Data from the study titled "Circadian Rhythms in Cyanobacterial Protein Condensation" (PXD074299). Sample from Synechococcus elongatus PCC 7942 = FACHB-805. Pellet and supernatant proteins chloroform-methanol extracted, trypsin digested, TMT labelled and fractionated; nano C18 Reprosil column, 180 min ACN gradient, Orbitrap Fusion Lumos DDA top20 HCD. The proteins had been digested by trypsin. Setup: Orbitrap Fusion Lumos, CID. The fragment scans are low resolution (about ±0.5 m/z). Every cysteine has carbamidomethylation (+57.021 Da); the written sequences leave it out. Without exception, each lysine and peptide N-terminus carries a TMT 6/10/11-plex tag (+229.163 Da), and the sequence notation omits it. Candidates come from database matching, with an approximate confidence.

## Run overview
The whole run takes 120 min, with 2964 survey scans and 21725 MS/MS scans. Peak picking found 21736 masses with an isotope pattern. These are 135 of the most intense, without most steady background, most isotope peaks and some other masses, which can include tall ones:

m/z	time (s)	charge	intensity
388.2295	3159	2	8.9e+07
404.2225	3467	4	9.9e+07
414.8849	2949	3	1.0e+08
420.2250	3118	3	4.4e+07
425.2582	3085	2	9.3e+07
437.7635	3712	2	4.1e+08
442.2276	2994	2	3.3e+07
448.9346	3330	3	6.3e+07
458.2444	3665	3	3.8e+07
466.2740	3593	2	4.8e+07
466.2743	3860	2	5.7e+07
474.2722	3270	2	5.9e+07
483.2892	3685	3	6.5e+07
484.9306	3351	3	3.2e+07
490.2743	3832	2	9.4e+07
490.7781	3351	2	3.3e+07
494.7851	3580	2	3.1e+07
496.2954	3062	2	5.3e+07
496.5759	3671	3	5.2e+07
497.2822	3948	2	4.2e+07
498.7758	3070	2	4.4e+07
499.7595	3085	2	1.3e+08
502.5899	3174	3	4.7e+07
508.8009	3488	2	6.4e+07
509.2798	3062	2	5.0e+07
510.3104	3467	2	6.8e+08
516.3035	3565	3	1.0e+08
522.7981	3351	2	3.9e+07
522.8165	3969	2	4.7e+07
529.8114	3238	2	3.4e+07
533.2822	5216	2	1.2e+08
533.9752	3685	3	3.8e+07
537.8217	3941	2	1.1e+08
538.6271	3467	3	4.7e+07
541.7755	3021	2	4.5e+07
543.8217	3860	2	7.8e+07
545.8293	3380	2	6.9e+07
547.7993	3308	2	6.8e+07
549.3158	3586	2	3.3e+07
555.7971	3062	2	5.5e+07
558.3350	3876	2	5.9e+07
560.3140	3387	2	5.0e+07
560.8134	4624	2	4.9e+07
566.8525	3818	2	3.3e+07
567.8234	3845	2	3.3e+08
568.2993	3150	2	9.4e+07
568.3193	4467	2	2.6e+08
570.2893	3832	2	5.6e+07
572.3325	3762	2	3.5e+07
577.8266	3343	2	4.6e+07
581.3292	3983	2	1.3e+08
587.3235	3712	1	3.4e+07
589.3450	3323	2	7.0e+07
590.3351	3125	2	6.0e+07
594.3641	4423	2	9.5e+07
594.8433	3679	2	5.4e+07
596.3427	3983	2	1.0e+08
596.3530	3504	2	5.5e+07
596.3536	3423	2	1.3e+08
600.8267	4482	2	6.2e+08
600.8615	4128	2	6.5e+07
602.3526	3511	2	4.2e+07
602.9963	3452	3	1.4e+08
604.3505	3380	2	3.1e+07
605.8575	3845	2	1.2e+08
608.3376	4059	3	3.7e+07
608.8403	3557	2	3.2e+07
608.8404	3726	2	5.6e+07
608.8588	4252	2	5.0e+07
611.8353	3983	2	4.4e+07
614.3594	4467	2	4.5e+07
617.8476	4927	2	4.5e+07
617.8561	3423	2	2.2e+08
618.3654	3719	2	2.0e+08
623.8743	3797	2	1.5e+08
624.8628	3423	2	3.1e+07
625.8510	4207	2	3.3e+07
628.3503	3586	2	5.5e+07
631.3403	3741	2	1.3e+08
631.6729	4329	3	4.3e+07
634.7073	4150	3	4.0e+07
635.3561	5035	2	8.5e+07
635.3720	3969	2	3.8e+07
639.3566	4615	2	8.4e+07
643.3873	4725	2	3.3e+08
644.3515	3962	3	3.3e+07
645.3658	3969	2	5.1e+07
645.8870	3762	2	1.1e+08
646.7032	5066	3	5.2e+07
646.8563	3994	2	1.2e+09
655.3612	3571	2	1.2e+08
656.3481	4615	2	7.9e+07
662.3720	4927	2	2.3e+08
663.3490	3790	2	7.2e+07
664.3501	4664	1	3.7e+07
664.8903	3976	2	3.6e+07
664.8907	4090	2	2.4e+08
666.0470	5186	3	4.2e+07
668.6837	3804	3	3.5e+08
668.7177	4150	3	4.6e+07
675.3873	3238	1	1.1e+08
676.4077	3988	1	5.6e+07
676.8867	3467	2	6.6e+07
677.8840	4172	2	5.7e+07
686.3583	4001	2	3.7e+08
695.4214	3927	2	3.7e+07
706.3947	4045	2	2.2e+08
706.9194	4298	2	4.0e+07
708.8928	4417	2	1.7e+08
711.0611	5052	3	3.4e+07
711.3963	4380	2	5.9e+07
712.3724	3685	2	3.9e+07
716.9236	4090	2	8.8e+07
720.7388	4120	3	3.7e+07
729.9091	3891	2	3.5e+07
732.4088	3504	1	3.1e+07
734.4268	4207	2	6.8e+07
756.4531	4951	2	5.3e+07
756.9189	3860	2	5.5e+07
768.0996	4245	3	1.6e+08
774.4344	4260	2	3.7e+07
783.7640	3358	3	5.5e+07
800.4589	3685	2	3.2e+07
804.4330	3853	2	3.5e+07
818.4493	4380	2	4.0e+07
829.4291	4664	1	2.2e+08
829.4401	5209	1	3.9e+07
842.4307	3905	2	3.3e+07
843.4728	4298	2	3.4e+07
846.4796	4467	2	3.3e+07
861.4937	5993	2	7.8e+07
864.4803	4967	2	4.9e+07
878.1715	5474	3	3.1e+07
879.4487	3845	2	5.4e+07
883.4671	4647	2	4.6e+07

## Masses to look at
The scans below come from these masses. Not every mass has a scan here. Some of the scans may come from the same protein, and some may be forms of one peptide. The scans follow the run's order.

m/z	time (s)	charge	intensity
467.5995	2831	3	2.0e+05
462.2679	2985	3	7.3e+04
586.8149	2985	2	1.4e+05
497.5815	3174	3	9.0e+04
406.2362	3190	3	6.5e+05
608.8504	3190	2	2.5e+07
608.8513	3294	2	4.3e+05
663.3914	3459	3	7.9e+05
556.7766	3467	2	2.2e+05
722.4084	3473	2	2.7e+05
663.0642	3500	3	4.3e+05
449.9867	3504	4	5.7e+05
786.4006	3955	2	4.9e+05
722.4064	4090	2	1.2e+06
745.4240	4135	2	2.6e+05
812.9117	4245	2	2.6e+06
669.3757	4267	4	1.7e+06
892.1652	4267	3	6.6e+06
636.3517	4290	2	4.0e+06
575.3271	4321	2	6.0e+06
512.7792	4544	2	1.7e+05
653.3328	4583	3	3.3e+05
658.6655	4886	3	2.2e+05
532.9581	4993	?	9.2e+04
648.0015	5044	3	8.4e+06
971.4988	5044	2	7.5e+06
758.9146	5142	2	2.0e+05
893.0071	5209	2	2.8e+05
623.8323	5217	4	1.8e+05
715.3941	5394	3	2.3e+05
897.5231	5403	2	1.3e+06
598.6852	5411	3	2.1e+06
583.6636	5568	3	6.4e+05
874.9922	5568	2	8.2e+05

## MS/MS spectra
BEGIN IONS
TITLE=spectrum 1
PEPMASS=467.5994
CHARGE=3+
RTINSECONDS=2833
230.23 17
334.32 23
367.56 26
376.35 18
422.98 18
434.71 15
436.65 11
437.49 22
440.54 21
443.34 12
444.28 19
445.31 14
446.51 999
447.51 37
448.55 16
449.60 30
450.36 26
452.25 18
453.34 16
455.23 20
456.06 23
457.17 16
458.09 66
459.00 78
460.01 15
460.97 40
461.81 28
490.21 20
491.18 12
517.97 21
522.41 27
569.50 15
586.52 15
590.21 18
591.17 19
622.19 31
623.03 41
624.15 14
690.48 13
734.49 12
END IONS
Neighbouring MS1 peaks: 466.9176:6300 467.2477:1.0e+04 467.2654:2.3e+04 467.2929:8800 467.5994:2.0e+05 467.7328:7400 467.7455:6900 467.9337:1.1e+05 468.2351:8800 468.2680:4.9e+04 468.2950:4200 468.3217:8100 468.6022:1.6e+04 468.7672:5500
Rank 1: HSGRPGGM[Oxidation]K
Estimated probability: 90%
From: Large ribosomal subunit protein uL13 (rplM, Q31L33)
Peak annotations:
334.32 → b4++
517.97 → y8++

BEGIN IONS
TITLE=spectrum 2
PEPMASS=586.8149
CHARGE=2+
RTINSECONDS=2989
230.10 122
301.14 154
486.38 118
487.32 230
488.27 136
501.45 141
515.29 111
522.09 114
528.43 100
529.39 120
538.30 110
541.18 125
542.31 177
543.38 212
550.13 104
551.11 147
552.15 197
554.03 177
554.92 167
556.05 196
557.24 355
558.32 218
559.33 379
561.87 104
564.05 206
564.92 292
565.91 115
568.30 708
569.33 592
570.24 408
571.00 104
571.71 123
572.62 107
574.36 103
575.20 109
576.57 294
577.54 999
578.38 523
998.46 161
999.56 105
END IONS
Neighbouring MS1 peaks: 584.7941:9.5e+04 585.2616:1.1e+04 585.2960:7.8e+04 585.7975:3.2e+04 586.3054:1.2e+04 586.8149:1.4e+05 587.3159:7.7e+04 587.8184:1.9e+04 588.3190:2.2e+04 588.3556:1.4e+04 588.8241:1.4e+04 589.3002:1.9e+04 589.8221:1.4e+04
Rank 1: AANAPQTDR
Estimated probability: 98%
From: Sensor protein SphS (sphS, P39664)
Peak annotations:
301.14 → b1
486.38 → b3
557.24 → b4
577.54 → precursor-H2O++
998.46 → b8
999.56 → b8 iso1

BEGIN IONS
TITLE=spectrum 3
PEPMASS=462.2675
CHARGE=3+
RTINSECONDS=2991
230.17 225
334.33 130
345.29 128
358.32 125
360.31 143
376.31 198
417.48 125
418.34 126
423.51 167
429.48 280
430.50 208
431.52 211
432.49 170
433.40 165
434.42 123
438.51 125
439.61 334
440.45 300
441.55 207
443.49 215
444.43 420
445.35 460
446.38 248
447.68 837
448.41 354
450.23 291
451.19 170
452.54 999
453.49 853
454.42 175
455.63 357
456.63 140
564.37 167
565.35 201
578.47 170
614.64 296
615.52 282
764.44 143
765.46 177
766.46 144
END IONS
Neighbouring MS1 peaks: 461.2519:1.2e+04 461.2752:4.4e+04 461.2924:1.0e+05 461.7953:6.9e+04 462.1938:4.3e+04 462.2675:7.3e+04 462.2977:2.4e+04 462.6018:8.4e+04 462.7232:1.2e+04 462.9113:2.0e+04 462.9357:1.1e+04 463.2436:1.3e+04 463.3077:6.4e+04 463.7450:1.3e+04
Rank 1: HSGRPGGMK
Estimated probability: 90%
From: Large ribosomal subunit protein uL13 (rplM, Q31L33)
Peak annotations:
334.33 → b4++
358.32 → y1-H2O
376.31 → y1
439.61 → b7++
564.37 → y3
764.44 → b5

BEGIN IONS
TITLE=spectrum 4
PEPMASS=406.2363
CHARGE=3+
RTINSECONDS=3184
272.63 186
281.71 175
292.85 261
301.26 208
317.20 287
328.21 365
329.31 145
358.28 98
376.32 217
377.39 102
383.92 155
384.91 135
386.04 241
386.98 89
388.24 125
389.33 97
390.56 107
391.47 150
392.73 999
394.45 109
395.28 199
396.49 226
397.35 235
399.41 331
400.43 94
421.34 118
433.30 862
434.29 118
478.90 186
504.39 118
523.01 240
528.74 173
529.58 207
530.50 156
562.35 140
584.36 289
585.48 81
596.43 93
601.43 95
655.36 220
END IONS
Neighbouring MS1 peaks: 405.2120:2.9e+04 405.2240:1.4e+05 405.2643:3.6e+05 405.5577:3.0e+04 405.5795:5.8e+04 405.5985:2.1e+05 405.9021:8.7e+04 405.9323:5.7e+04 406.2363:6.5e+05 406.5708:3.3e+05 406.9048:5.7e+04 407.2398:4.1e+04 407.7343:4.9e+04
Rank 1: QPEAEGK
Estimated probability: 99%
From: ATP synthase subunit c (atpE, Q31RF5)
Peak annotations:
317.20 → y4++
328.21 → b4++
358.28 → b1 or y1-H2O
376.32 → y1
392.73 → b5++
421.34 → b6++ or y6-H2O++
433.30 → y2
434.29 → y2 iso1
562.35 → y3
584.36 → b3
585.48 → b3 iso1
655.36 → b4

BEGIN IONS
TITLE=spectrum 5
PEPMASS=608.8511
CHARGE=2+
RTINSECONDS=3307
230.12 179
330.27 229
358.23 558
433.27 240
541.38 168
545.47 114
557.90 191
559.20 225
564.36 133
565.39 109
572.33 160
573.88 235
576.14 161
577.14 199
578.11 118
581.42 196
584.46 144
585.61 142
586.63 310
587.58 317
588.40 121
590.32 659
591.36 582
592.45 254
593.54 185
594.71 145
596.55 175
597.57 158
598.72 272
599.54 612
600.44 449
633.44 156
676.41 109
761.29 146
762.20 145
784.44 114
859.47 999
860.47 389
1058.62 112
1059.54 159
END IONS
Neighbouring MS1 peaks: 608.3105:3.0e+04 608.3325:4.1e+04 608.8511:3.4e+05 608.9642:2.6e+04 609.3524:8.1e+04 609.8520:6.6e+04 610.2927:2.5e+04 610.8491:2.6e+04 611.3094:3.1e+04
Rank 1: QPEAEGK
Estimated probability: 95%
From: ATP synthase subunit c (atpE, Q31RF5)
Peak annotations:
330.27 → a1
358.23 → b1
433.27 → y2
584.46 → b3
599.54 → precursor-H2O++
633.44 → y4
784.44 → b5
859.47 → y6
860.47 → y6 iso1

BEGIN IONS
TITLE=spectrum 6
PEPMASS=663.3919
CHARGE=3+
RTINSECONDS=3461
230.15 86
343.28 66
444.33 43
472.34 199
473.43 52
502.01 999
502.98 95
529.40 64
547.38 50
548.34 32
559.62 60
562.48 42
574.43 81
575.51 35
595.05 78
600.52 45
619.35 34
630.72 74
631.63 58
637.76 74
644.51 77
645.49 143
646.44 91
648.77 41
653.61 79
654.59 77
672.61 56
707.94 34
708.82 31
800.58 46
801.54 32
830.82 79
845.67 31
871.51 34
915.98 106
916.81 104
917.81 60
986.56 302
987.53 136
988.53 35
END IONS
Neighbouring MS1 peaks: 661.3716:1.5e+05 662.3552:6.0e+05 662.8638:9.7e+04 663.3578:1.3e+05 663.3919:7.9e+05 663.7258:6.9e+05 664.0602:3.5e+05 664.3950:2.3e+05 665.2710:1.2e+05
Rank 1: VAAEAEAN[Deamidated]KAPTK
Estimated probability: 99%
From: Uncharacterized protein (Synpcc7942_0843, Q31PZ5)
Peak annotations:
502.01 → y5++
559.62 → y6++
574.43 → y3
575.51 → y3 iso1
595.05 → y7++
600.52 → b4
645.49 → y4
672.61 → b9++
707.94 → b10++
800.58 → b6
871.51 → b7
986.56 → b8
987.53 → b8 iso1

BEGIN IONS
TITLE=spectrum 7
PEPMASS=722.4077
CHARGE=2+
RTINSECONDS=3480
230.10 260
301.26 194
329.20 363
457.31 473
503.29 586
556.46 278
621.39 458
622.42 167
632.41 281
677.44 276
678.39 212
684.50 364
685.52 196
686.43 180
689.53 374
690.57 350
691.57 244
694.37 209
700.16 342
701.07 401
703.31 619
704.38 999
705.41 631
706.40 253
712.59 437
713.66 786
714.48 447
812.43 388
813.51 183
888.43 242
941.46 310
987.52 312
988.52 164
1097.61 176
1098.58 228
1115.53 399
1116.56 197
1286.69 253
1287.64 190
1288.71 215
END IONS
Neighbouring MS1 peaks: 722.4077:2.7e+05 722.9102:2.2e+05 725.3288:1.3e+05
Rank 1: VQVQQQ[Deamidated]GVTAR
Estimated probability: 90%
Other contenders: VQVQQ[Deamidated]QGVTAR (5%)
Localization is not certain.
From: Phycobilisome rod linker polypeptide (Synpcc7942_1049, Q31PE0)
Peak annotations (first sequence):
301.26 → a1
329.20 → b1
457.31 → b2
503.29 → y5
556.46 → b3
632.41 → y6
684.50 → b4
685.52 → b4 iso1
713.66 → precursor-H2O++
812.43 → b5
813.51 → b5 iso1
888.43 → y8
941.46 → b6
987.52 → y9
988.52 → y9 iso1
1097.61 → b8
1098.58 → y10-NH3
1115.53 → y10
1116.56 → y10 iso1

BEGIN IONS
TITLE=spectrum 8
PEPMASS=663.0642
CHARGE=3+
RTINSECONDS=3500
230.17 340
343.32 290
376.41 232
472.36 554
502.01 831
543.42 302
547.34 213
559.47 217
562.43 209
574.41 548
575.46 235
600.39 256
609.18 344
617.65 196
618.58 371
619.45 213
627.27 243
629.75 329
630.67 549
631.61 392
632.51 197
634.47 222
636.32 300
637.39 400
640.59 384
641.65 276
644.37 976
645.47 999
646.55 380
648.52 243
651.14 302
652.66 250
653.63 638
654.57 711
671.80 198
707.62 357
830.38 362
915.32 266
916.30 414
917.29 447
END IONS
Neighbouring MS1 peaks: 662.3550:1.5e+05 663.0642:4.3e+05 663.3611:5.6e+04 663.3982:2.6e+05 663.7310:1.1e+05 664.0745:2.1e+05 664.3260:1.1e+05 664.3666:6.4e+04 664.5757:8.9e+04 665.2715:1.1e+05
Compared with scan 6, this peptide measures about 0.98 Da lighter. The peaks in common include that scan's b4, b10++, y3, y4 and y5++.
Rank 1: VAAEAEANKAPTK
Estimated probability: 99%
From: Uncharacterized protein (Synpcc7942_0843, Q31PZ5)
Peak annotations:
376.41 → y1
502.01 → y5++
574.41 → y3
575.46 → y3 iso1
600.39 → b4
627.27 → y4-H2O
645.47 → y4
646.55 → y4 iso1
671.80 → b9++
707.62 → b10++
830.38 → y12++

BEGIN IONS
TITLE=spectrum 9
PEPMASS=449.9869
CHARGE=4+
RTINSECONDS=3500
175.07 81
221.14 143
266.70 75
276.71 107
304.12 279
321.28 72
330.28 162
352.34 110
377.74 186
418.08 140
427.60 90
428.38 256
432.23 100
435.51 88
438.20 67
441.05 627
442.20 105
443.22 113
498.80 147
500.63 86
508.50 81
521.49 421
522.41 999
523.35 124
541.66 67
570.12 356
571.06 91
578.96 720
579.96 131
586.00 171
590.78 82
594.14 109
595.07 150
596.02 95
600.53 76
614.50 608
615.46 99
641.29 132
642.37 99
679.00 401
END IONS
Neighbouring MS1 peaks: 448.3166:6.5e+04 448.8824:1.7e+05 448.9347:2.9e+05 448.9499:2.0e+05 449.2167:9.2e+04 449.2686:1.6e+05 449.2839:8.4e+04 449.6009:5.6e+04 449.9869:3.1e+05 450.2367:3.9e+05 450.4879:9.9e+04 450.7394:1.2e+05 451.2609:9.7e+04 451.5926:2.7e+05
Rank 1: WSRPGTELAEHER
Estimated probability: 99%
From: Pentapeptide repeat (Synpcc7942_0521, Q31QW6)
Peak annotations:
175.07 → y1
221.14 → y3++
304.12 → y2
330.28 → b3++
377.74 → y6++
441.05 → y3
498.80 → b11+++
521.49 → y9++
522.41 → b7++
541.66 → b12+++
570.12 → y4
571.06 → y4 iso1
578.96 → b8++
614.50 → b9++
641.29 → y5
679.00 → b10++

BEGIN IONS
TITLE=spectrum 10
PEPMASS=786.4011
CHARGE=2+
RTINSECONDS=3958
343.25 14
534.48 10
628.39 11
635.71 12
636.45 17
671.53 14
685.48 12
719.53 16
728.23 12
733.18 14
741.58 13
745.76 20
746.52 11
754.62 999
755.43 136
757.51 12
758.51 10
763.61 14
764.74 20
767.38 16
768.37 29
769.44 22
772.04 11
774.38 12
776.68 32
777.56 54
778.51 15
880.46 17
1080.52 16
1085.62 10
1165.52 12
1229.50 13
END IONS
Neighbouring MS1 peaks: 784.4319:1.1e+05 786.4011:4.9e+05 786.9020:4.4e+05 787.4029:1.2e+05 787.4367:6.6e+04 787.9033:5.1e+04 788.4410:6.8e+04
Rank 1: ITGYSEAEM[Oxidation]LGR
Estimated probability: 90%
From: Response regulator receiver modulated diguanylate cyclase/phosphodiesterase with PAS/PAC sensor(S) (Synpcc7942_1355, Q31NI4)
Peak annotations:
777.56 → precursor-H2O++

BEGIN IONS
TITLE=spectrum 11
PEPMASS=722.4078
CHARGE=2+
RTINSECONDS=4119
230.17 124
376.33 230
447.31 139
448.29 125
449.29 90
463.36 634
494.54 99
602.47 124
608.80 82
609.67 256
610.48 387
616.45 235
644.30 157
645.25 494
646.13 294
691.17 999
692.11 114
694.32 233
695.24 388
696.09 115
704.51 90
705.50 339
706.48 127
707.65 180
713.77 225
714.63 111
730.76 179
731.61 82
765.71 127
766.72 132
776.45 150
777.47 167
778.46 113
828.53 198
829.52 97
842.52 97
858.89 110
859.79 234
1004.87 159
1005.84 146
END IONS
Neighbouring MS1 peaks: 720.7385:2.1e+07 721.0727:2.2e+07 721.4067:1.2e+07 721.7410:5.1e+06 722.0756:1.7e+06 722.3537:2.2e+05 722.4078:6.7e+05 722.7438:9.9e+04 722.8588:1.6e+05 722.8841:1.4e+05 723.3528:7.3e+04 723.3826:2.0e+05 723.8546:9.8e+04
Rank 1: SGLEPELGGSLR
Estimated probability: 90%
From: Ferredoxin (Synpcc7942_1749, Q31ME0)
Peak annotations:
602.47 → y6
616.45 → b4
713.77 → precursor-H2O++
828.53 → y8
829.52 → y8 iso1
842.52 → b6

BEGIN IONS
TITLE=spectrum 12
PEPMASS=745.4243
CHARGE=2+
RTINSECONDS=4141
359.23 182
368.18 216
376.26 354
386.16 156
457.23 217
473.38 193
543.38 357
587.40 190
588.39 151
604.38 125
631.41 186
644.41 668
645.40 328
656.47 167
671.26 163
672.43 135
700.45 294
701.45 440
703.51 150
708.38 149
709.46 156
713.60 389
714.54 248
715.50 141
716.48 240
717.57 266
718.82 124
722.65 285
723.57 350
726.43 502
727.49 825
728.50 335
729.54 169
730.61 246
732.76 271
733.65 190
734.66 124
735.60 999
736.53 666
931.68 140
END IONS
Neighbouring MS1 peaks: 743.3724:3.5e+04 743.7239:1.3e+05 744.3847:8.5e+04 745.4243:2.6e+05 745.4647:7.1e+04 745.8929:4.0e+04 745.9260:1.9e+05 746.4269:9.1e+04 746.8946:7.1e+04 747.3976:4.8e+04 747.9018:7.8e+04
Rank 1: EVTVENLSITR
Estimated probability: 60%
From: non-specific serine/threonine protein kinase (Synpcc7942_1111, Q31P78), if the peptide is right
Peak annotations:
359.23 → b1
703.51 → y6
931.68 → y8

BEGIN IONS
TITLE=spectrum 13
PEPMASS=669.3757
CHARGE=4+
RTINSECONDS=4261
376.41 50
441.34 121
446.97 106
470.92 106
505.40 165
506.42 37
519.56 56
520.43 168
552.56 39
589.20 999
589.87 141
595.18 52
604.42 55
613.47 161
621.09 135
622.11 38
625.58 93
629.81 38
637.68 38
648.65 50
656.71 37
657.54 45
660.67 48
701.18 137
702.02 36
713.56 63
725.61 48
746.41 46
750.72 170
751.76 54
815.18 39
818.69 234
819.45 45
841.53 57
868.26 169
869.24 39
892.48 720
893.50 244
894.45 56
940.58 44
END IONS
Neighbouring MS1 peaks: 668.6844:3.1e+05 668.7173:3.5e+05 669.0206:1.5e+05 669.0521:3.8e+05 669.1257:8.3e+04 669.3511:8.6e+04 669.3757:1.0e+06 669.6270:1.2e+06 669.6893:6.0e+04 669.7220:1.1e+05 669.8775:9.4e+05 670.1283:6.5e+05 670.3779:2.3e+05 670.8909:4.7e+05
Rank 1: TLPN[Deamidated]GQVVGEVTKPETINYR
Estimated probability: 80%
From: DNA-directed RNA polymerase subunit gamma (rpoC1, P42079), if the peptide is right
Peak annotations:
446.97 → y7++
470.92 → b7++
520.43 → b8++
613.47 → b10++
625.58 → y8++
725.61 → y10++
818.69 → y12++
841.53 → b6
868.26 → y13++
892.48 → y7
893.50 → y7 iso1

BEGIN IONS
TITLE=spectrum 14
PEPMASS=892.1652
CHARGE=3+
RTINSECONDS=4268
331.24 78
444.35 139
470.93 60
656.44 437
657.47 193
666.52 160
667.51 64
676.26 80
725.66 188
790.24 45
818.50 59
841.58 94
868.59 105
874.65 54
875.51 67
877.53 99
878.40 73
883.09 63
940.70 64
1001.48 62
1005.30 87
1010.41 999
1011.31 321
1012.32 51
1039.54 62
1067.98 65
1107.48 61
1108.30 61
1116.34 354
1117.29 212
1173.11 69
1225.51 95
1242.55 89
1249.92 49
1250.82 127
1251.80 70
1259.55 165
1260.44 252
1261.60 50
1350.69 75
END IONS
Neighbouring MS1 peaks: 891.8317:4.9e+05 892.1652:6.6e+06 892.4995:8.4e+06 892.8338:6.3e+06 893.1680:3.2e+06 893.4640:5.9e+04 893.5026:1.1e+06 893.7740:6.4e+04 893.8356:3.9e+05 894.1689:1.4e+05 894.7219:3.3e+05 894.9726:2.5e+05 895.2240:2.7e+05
Rank 1: TLPN[Deamidated]GQVVGEVTKPETINYR
Estimated probability: 98%
From: DNA-directed RNA polymerase subunit gamma (rpoC1, P42079)
Peak annotations:
331.24 → b1
444.35 → b2
656.44 → b4
657.47 → b4 iso1
666.52 → y5
667.51 → y5 iso1
676.26 → y9++
725.66 → y10++
790.24 → y11++
818.50 → y12++
841.58 → b6
875.51 → y7-NH3
883.09 → b13-H2O++
1005.30 → b15++
1010.41 → y16++
1039.54 → b8
1067.98 → y17++
1116.34 → y18++
1225.51 → b10
1242.55 → b19-NH3++
1249.92 → y8
1250.82 → b19++
1350.69 → y9

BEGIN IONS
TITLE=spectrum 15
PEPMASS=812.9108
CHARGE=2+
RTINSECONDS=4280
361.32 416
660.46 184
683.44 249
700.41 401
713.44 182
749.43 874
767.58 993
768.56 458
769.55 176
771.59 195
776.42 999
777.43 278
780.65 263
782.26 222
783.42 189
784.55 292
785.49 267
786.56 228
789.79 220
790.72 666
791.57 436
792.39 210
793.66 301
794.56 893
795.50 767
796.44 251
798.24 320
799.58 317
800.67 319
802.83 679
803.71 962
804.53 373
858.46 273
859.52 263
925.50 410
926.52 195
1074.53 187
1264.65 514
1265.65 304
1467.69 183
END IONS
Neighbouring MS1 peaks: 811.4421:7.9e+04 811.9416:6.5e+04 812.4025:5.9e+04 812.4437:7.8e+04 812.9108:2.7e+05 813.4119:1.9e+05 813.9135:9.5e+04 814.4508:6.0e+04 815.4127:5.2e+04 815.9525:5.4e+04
Rank 1: SAYSESAPLEWR
Estimated probability: 75%
From: Phycobilisome rod linker polypeptide (Synpcc7942_1049, Q31PE0), if the peptide is right
Peak annotations:
361.32 → y2
683.44 → y5-NH3
700.41 → y5
749.43 → b5-H2O
767.58 → b5
768.56 → b5 iso1
771.59 → y6
803.71 → precursor-H2O++
858.46 → y7
925.50 → b7
926.52 → b7 iso1
1074.53 → y9
1264.65 → b10
1265.65 → b10 iso1

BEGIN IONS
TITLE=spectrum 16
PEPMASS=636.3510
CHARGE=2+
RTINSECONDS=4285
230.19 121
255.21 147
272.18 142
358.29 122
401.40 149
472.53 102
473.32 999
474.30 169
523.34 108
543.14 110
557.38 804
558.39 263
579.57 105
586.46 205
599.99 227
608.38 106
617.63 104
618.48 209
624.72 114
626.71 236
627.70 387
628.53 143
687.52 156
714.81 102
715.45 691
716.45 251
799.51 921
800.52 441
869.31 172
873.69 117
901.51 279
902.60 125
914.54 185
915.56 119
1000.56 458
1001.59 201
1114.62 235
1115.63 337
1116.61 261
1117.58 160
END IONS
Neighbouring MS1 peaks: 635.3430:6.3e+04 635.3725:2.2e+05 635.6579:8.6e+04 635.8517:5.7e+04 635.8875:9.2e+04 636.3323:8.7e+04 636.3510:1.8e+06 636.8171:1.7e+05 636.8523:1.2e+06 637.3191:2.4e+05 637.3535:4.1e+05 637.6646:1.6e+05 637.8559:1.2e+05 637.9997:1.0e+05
Rank 1: QDLEWVPR
Estimated probability: 99%
From: UDP-glucose 4-epimerase (Synpcc7942_1826, Q31M63)
Peak annotations:
255.21 → y2-NH3
272.18 → y2
358.29 → b1
473.32 → b2
474.30 → b2 iso1
557.38 → y4
586.46 → b3
627.70 → precursor-H2O++
715.45 → b4
716.45 → b4 iso1
799.51 → y6
800.52 → y6 iso1
901.51 → b5
902.60 → b5 iso1
914.54 → y7
915.56 → y7 iso1
1000.56 → b6
1001.59 → b6 iso1

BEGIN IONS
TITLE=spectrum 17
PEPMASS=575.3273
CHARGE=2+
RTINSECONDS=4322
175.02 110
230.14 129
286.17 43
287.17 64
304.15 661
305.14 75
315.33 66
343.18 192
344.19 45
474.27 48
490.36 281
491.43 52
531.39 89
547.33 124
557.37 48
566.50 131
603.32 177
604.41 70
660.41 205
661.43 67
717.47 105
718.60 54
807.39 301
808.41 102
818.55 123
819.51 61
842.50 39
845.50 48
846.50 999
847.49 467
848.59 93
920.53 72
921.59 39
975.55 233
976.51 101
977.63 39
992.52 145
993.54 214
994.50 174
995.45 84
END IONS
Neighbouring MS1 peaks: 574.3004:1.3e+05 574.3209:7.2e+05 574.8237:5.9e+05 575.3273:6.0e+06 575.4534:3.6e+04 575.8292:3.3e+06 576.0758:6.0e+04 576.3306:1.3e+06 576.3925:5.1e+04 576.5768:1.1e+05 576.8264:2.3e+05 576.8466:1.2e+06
Rank 1: LFLGGEER
Estimated probability: 99%
From: Carboxysome shell protein CcmP (ccmP, Q31QW7)
Peak annotations:
175.02 → y1
286.17 → y2-H2O
287.17 → y2-NH3
304.15 → y2
315.33 → a1
343.18 → b1
490.36 → b2
491.43 → b2 iso1
547.33 → y5
566.50 → precursor-H2O++
603.32 → b3
604.41 → b3 iso1
660.41 → b4 or y6
717.47 → b5
718.60 → b5 iso1
807.39 → y7
808.41 → y7 iso1
846.50 → b6
847.49 → b6 iso1
975.55 → b7
976.51 → b7 iso1

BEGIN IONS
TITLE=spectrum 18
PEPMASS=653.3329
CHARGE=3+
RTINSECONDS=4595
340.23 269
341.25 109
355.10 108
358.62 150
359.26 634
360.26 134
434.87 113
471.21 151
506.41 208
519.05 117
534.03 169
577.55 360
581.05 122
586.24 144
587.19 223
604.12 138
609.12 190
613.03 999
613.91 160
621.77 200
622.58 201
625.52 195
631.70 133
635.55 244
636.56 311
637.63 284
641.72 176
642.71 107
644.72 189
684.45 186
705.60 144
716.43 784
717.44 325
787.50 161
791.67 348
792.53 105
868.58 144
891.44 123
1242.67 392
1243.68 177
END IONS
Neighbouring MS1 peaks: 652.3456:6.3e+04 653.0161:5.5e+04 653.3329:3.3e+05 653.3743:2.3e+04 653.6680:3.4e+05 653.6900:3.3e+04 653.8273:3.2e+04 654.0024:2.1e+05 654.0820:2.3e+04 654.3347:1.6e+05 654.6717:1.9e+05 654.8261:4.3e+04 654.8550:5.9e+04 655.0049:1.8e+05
Rank 1: LGFSAYSESAPLEW[Oxidation]R
Estimated probability: 40%
From: Phycobilisome rod linker polypeptide (Synpcc7942_1049, Q31PE0), if the peptide is right
Peak annotations:
359.26 → y2-H2O
360.26 → y2-H2O iso1
506.41 → y3
534.03 → b8-H2O++
577.55 → b9-H2O++
586.24 → b9++
613.03 → b10-H2O++
621.77 → b10++
705.60 → b5
716.43 → y5
717.44 → y5 iso1
787.50 → y6
791.67 → b13++
868.58 → b6
1242.67 → b10
1243.68 → b10 iso1

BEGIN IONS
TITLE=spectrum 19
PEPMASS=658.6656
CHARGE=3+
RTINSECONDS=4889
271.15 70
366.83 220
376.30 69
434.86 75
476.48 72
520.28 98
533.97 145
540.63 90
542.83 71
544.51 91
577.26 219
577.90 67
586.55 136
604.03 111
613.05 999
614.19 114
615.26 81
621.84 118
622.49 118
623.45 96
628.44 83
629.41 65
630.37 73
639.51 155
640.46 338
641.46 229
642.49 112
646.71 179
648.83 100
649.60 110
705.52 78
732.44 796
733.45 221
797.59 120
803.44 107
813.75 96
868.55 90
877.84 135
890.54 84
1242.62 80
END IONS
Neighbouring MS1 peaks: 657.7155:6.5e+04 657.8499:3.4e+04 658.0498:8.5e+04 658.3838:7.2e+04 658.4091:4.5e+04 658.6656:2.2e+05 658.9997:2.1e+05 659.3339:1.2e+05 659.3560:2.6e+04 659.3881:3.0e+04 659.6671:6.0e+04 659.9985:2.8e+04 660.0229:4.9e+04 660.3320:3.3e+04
Rank 1: LGFSAYSESAPLEW[Dioxidation]R
Estimated probability: 40%
From: Phycobilisome rod linker polypeptide (Synpcc7942_1049, Q31PE0), if the peptide is right
Peak annotations:
366.83 → y5++
376.30 → y2-NH3
434.86 → b6++
533.97 → b8-H2O++
542.83 → b8++
577.26 → b9-H2O++
586.55 → b9++
613.05 → b10-H2O++
621.84 → b10++
732.44 → y5
733.45 → y5 iso1
803.44 → y6
868.55 → b6
890.54 → y7
1242.62 → b10

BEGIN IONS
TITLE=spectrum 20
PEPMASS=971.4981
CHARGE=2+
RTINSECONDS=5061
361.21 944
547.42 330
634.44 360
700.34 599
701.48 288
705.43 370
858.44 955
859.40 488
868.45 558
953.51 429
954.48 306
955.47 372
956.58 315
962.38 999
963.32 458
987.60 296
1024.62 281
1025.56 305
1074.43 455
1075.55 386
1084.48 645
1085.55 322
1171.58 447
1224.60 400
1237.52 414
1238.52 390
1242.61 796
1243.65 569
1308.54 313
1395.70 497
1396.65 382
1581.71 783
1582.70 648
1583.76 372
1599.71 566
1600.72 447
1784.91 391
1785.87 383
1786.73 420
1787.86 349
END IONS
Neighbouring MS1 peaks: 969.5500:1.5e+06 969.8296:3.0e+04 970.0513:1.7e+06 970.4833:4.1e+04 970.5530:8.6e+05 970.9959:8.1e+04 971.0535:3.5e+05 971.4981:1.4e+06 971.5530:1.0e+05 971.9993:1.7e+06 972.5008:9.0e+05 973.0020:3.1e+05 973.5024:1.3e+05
Rank 1: LGFSAYSESAPLEWR
Estimated probability: 99%
From: Phycobilisome rod linker polypeptide (Synpcc7942_1049, Q31PE0)
Peak annotations:
361.21 → y2
547.42 → b3
634.44 → b4
700.34 → y5
701.48 → y5 iso1
705.43 → b5
858.44 → y7
859.40 → y7 iso1
868.45 → b6
955.47 → b7
962.38 → precursor-H2O++
987.60 → y8
1074.43 → y9
1075.55 → y9 iso1
1084.48 → b8
1085.55 → b8 iso1
1171.58 → b9
1224.60 → b10-H2O
1237.52 → y10
1238.52 → y10 iso1
1242.61 → b10
1243.65 → b10 iso1
1308.54 → y11
1395.70 → y12
1396.65 → y12 iso1
1581.71 → b13
1582.70 → b13 iso1
1599.71 → y14
1600.72 → y14 iso1

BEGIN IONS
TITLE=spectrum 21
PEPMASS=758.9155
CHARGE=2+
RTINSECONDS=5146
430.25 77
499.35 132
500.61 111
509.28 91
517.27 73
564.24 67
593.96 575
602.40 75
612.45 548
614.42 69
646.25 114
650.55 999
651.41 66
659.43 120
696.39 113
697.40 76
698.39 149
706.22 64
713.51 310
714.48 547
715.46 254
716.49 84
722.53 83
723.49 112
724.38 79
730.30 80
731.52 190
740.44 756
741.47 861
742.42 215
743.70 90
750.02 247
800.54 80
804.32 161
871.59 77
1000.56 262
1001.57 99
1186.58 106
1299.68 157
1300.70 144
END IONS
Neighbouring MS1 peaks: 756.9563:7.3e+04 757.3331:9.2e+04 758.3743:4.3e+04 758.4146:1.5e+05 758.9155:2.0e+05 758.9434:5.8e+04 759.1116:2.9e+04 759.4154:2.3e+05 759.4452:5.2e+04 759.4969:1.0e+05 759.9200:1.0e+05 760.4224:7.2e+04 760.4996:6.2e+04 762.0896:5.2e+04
Rank 1: SSPLVSAEWLQA
Estimated probability: 99%
From: 3-mercaptopyruvate sulfurtransferase (Synpcc7942_2427, Q31KG2)
Peak annotations:
517.27 → y4
614.42 → b4
646.25 → y5
696.39 → b5-NH3
713.51 → b5
750.02 → precursor-H2O++
800.54 → b6
804.32 → y7
871.59 → b7
1000.56 → b8
1001.57 → b8 iso1
1186.58 → b9
1299.68 → b10
1300.70 → b10 iso1

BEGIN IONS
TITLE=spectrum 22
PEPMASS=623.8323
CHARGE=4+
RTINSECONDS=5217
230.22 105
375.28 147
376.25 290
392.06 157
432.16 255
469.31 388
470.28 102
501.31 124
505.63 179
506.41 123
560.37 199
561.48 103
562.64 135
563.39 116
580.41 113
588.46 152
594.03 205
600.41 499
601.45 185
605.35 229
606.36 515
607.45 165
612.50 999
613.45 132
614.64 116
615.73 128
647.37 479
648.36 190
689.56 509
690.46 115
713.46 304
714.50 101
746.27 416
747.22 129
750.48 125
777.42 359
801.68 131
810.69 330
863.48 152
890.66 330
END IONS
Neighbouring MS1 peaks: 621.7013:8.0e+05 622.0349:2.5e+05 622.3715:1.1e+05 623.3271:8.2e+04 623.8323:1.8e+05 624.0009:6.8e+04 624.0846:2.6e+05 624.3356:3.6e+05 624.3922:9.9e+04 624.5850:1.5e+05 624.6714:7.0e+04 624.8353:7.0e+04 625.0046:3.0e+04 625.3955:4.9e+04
Rank 1: EAAVLCEIEQELEHRPALR
Estimated probability: 99%
From: Co-chaperone DjlA N-terminal domain-containing protein (Synpcc7942_1506, Q31N33)
Peak annotations:
375.28 → y6++
501.31 → b3
600.41 → b4
601.45 → b4 iso1
612.50 → y5
613.45 → y5 iso1
689.56 → y11++
713.46 → b5
714.50 → b5 iso1
746.27 → y12++
810.69 → y13++
863.48 → b13-H2O++
890.66 → y14++

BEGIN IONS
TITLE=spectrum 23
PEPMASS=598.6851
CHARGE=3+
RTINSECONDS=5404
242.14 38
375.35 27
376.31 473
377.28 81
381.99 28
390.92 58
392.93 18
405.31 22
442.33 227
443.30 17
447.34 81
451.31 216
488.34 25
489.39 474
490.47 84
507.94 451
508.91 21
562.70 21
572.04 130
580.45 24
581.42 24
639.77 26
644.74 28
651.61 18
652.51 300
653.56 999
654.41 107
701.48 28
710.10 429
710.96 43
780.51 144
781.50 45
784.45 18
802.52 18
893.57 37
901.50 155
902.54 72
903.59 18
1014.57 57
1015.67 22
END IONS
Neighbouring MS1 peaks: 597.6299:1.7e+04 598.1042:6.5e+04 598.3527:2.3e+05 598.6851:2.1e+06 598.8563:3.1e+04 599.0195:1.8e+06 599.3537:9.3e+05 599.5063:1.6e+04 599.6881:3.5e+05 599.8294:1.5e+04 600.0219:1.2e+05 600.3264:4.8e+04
Rank 1: DDLQTVIQYLK
Estimated probability: 99%
From: Nucleotide-binding protein Synpcc7942_0865 (Synpcc7942_0865, Q31PX4)
Peak annotations:
376.31 → y1
377.28 → y1 iso1
390.92 → y4++
442.33 → b6-H2O++ or b2-H2O
447.34 → y5++
451.31 → b6++
489.39 → y2
490.47 → y2 iso1
507.94 → b7++
572.04 → b8++
652.51 → y3
653.56 → b9++
701.48 → b4
710.10 → b10++
780.51 → y4
781.50 → y4 iso1
802.52 → b5
893.57 → y5
901.50 → b6
902.54 → b6 iso1
1014.57 → b7
1015.67 → b7 iso1

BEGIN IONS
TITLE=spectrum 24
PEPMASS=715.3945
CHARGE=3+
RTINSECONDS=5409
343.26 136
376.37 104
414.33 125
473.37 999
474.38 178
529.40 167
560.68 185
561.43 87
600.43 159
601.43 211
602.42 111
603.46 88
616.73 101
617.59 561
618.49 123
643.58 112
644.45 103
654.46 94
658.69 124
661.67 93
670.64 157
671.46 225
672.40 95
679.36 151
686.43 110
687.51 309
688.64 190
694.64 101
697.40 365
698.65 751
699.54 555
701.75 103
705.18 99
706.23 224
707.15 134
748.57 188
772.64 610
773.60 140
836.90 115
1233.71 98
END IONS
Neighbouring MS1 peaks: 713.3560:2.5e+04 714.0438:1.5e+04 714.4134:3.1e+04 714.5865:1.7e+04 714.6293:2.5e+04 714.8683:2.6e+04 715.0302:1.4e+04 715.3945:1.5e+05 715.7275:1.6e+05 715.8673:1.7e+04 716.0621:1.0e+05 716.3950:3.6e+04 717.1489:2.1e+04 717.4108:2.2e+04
Rank 1: AIETEAFELYFQPK
Estimated probability: 99%
From: Response regulator receiver modulated diguanylate cyclase/phosphodiesterase with PAS/PAC sensor(S) (Synpcc7942_1355, Q31NI4)
Peak annotations:
376.37 → y1
414.33 → b2
473.37 → y2
474.38 → y2 iso1
601.43 → y3
602.42 → y3 iso1
617.59 → b9++
686.43 → y9++
698.65 → b10++
748.57 → y4
772.64 → b11++
836.90 → b12++
1233.71 → b9

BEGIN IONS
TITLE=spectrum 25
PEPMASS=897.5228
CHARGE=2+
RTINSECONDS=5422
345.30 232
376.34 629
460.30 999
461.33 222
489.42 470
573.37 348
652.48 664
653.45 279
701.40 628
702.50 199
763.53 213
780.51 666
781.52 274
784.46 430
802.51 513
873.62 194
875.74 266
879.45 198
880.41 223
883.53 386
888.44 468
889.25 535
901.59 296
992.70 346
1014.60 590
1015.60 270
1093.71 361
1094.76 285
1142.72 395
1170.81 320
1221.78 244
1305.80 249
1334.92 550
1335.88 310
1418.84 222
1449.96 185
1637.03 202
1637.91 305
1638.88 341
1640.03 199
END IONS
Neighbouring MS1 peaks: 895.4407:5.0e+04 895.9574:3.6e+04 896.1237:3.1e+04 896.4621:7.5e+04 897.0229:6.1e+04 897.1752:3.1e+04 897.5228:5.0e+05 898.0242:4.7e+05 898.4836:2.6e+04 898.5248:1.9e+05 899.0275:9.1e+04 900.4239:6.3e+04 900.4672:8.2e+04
The same neutral mass as scan 23, at another charge and at about the same time. The peaks in common include scan 23's b4, b5, b6, b7, y1, y2, y3 and y4.
Rank 1: DDLQTVIQYLK
Estimated probability: 99%
From: Nucleotide-binding protein Synpcc7942_0865 (Synpcc7942_0865, Q31PX4)
Peak annotations:
345.30 → b1
376.34 → y1
460.30 → b2
461.33 → b2 iso1
489.42 → y2
573.37 → b3
652.48 → y3
653.45 → y3 iso1
701.40 → b4
702.50 → b4 iso1
763.53 → y4-NH3
780.51 → y4
781.52 → y4 iso1
784.46 → b5-H2O
802.51 → b5
873.62 → a6
883.53 → b6-H2O
888.44 → precursor-H2O++
901.59 → b6
992.70 → y6
1014.60 → b7
1015.60 → b7 iso1
1093.71 → y7
1094.76 → y7 iso1
1142.72 → b8
1221.78 → y8
1305.80 → b9
1334.92 → y9
1335.88 → y9 iso1
1418.84 → b10
1449.96 → y10

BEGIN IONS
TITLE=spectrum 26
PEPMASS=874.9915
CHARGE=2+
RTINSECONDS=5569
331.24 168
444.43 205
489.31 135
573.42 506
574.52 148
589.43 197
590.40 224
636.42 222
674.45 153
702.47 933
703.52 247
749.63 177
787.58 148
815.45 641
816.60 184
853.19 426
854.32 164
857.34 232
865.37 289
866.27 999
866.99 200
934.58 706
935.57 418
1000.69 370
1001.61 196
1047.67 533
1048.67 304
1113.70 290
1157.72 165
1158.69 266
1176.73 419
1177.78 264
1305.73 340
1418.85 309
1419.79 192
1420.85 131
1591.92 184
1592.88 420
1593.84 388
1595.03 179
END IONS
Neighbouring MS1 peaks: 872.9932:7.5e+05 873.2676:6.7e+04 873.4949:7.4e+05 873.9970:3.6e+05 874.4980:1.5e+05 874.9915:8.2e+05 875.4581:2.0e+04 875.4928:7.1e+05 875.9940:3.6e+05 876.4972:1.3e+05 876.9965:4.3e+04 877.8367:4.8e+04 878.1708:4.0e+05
Rank 1: TLEEIGQLFNVTR
Estimated probability: 99%
From: RNA polymerase sigma factor SigA1 (sigA1, P38023)
Peak annotations:
331.24 → b1
444.43 → b2
489.31 → y4
573.42 → b3
574.52 → b3 iso1
636.42 → y5
674.45 → a4
702.47 → b4
703.52 → b4 iso1
749.63 → y6
787.58 → a5
815.45 → b5
816.60 → b5 iso1
866.27 → precursor-H2O++
934.58 → y8
935.57 → y8 iso1
1000.69 → b7
1001.61 → b7 iso1
1047.67 → y9
1048.67 → y9 iso1
1113.70 → b8
1158.69 → y10-H2O
1176.73 → y10
1177.78 → y10 iso1
1305.73 → y11
1418.85 → y12
1419.79 → y12 iso1

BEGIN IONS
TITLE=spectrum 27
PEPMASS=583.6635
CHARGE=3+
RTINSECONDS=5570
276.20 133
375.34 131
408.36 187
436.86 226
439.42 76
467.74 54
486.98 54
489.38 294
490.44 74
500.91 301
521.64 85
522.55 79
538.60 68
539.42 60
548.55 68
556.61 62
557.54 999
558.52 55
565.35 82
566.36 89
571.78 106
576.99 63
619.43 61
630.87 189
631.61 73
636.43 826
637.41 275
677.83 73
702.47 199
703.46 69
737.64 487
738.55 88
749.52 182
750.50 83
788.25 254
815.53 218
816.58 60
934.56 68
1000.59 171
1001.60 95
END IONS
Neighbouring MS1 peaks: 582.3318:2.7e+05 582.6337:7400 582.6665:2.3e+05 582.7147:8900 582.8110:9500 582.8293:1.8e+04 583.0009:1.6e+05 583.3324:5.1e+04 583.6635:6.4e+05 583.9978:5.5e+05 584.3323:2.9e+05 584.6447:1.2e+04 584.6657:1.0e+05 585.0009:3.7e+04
Same neutral mass as scan 26, at another charge and at about the same time. Recurring here: that scan's b4, b5, b7, y4, y5, y6 and y8.
Rank 1: TLEEIGQLFNVTR
Estimated probability: 99%
From: RNA polymerase sigma factor SigA1 (sigA1, P38023)
Peak annotations:
276.20 → y2
375.34 → y3
408.36 → b5++
436.86 → b6++
439.42 → y7++
467.74 → y8++
489.38 → y4
490.44 → y4 iso1
500.91 → b7++
548.55 → b8-H2O++
557.54 → b8++
619.43 → y5-NH3
630.87 → b9++
636.43 → y5
637.41 → y5 iso1
702.47 → b4
703.46 → b4 iso1
737.64 → b11++
749.52 → y6
750.50 → y6 iso1
788.25 → b12++
815.53 → b5
816.58 → b5 iso1
934.56 → y8
1000.59 → b7
1001.60 → b7 iso1

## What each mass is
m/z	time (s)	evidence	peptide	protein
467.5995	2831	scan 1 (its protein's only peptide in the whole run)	HSGRPGGM[Oxidation]K	rplM (rests on one peptide)
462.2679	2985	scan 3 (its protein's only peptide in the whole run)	HSGRPGGMK	rplM (rests on one peptide)
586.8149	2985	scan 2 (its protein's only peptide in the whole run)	AANAPQTDR	sphS (rests on one peptide)
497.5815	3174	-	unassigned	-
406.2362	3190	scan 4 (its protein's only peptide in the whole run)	QPEAEGK	atpE (rests on one peptide)
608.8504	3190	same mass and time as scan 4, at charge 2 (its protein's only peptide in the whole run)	QPEAEGK	atpE (rests on one peptide)
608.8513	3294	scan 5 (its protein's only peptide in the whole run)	QPEAEGK	atpE (rests on one peptide)
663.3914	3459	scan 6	VAAEAEAN[Deamidated]KAPTK	Uncharacterized protein (Q31PZ5)
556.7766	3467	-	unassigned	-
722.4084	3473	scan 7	VQVQQQ[Deamidated]GVTAR (site uncertain)	Phycobilisome rod linker polypeptide (Q31PE0)
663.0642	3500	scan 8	VAAEAEANKAPTK	Uncharacterized protein (Q31PZ5)
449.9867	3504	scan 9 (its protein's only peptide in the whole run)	WSRPGTELAEHER	Pentapeptide repeat (Q31QW6) (rests on one peptide)
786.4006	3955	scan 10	ITGYSEAEM[Oxidation]LGR	Response regulator receiver modulated diguanylate cyclase/phosphodiesterase with PAS/PAC sensor(S) (Q31NI4)
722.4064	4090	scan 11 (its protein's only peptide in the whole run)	SGLEPELGGSLR	Ferredoxin (Q31ME0) (rests on one peptide)
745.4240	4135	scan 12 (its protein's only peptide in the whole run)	EVTVENLSITR (uncertain)	non-specific serine/threonine protein kinase (Q31P78), if the peptide is right (rests on one peptide)
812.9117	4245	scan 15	SAYSESAPLEWR (uncertain)	Phycobilisome rod linker polypeptide (Q31PE0), if the peptide is right
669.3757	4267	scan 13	TLPN[Deamidated]GQVVGEVTKPETINYR (uncertain)	rpoC1, if the peptide is right
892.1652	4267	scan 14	TLPN[Deamidated]GQVVGEVTKPETINYR	rpoC1
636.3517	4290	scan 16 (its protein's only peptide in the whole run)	QDLEWVPR	UDP-glucose 4-epimerase (Q31M63) (rests on one peptide)
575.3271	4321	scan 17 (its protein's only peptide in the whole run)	LFLGGEER	ccmP (rests on one peptide)
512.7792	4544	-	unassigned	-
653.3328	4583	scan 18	LGFSAYSESAPLEW[Oxidation]R (only a guess)	Phycobilisome rod linker polypeptide (Q31PE0), if the peptide is right
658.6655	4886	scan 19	LGFSAYSESAPLEW[Dioxidation]R (only a guess)	Phycobilisome rod linker polypeptide (Q31PE0), if the peptide is right
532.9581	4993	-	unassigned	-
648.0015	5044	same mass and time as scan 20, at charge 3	LGFSAYSESAPLEWR	Phycobilisome rod linker polypeptide (Q31PE0)
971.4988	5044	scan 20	LGFSAYSESAPLEWR	Phycobilisome rod linker polypeptide (Q31PE0)
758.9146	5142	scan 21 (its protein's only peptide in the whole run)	SSPLVSAEWLQA	3-mercaptopyruvate sulfurtransferase (Q31KG2) (rests on one peptide)
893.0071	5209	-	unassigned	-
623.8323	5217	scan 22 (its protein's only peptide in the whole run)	EAAVLCEIEQELEHRPALR	Co-chaperone DjlA N-terminal domain-containing protein (Q31N33) (rests on one peptide)
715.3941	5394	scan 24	AIETEAFELYFQPK	Response regulator receiver modulated diguanylate cyclase/phosphodiesterase with PAS/PAC sensor(S) (Q31NI4)
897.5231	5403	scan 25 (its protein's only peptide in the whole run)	DDLQTVIQYLK	Synpcc7942_0865 (rests on one peptide)
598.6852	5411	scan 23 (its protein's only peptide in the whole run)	DDLQTVIQYLK	Synpcc7942_0865 (rests on one peptide)
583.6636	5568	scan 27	TLEEIGQLFNVTR	sigA1
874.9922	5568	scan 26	TLEEIGQLFNVTR	sigA1

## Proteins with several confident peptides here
- Scans 7 and 20: 2 peptides of Phycobilisome rod linker polypeptide (Synpcc7942_1049, Q31PE0). These scans cover residues 10-24 and 224-234 of its 273 residues. Scans 15, 18 and 19 may belong here too.
- Scans 10 and 24: 2 peptides of Response regulator receiver modulated diguanylate cyclase/phosphodiesterase with PAS/PAC sensor(S) (Synpcc7942_1355, Q31NI4). These scans cover residues 405-416 and 680-693 of its 929 residues.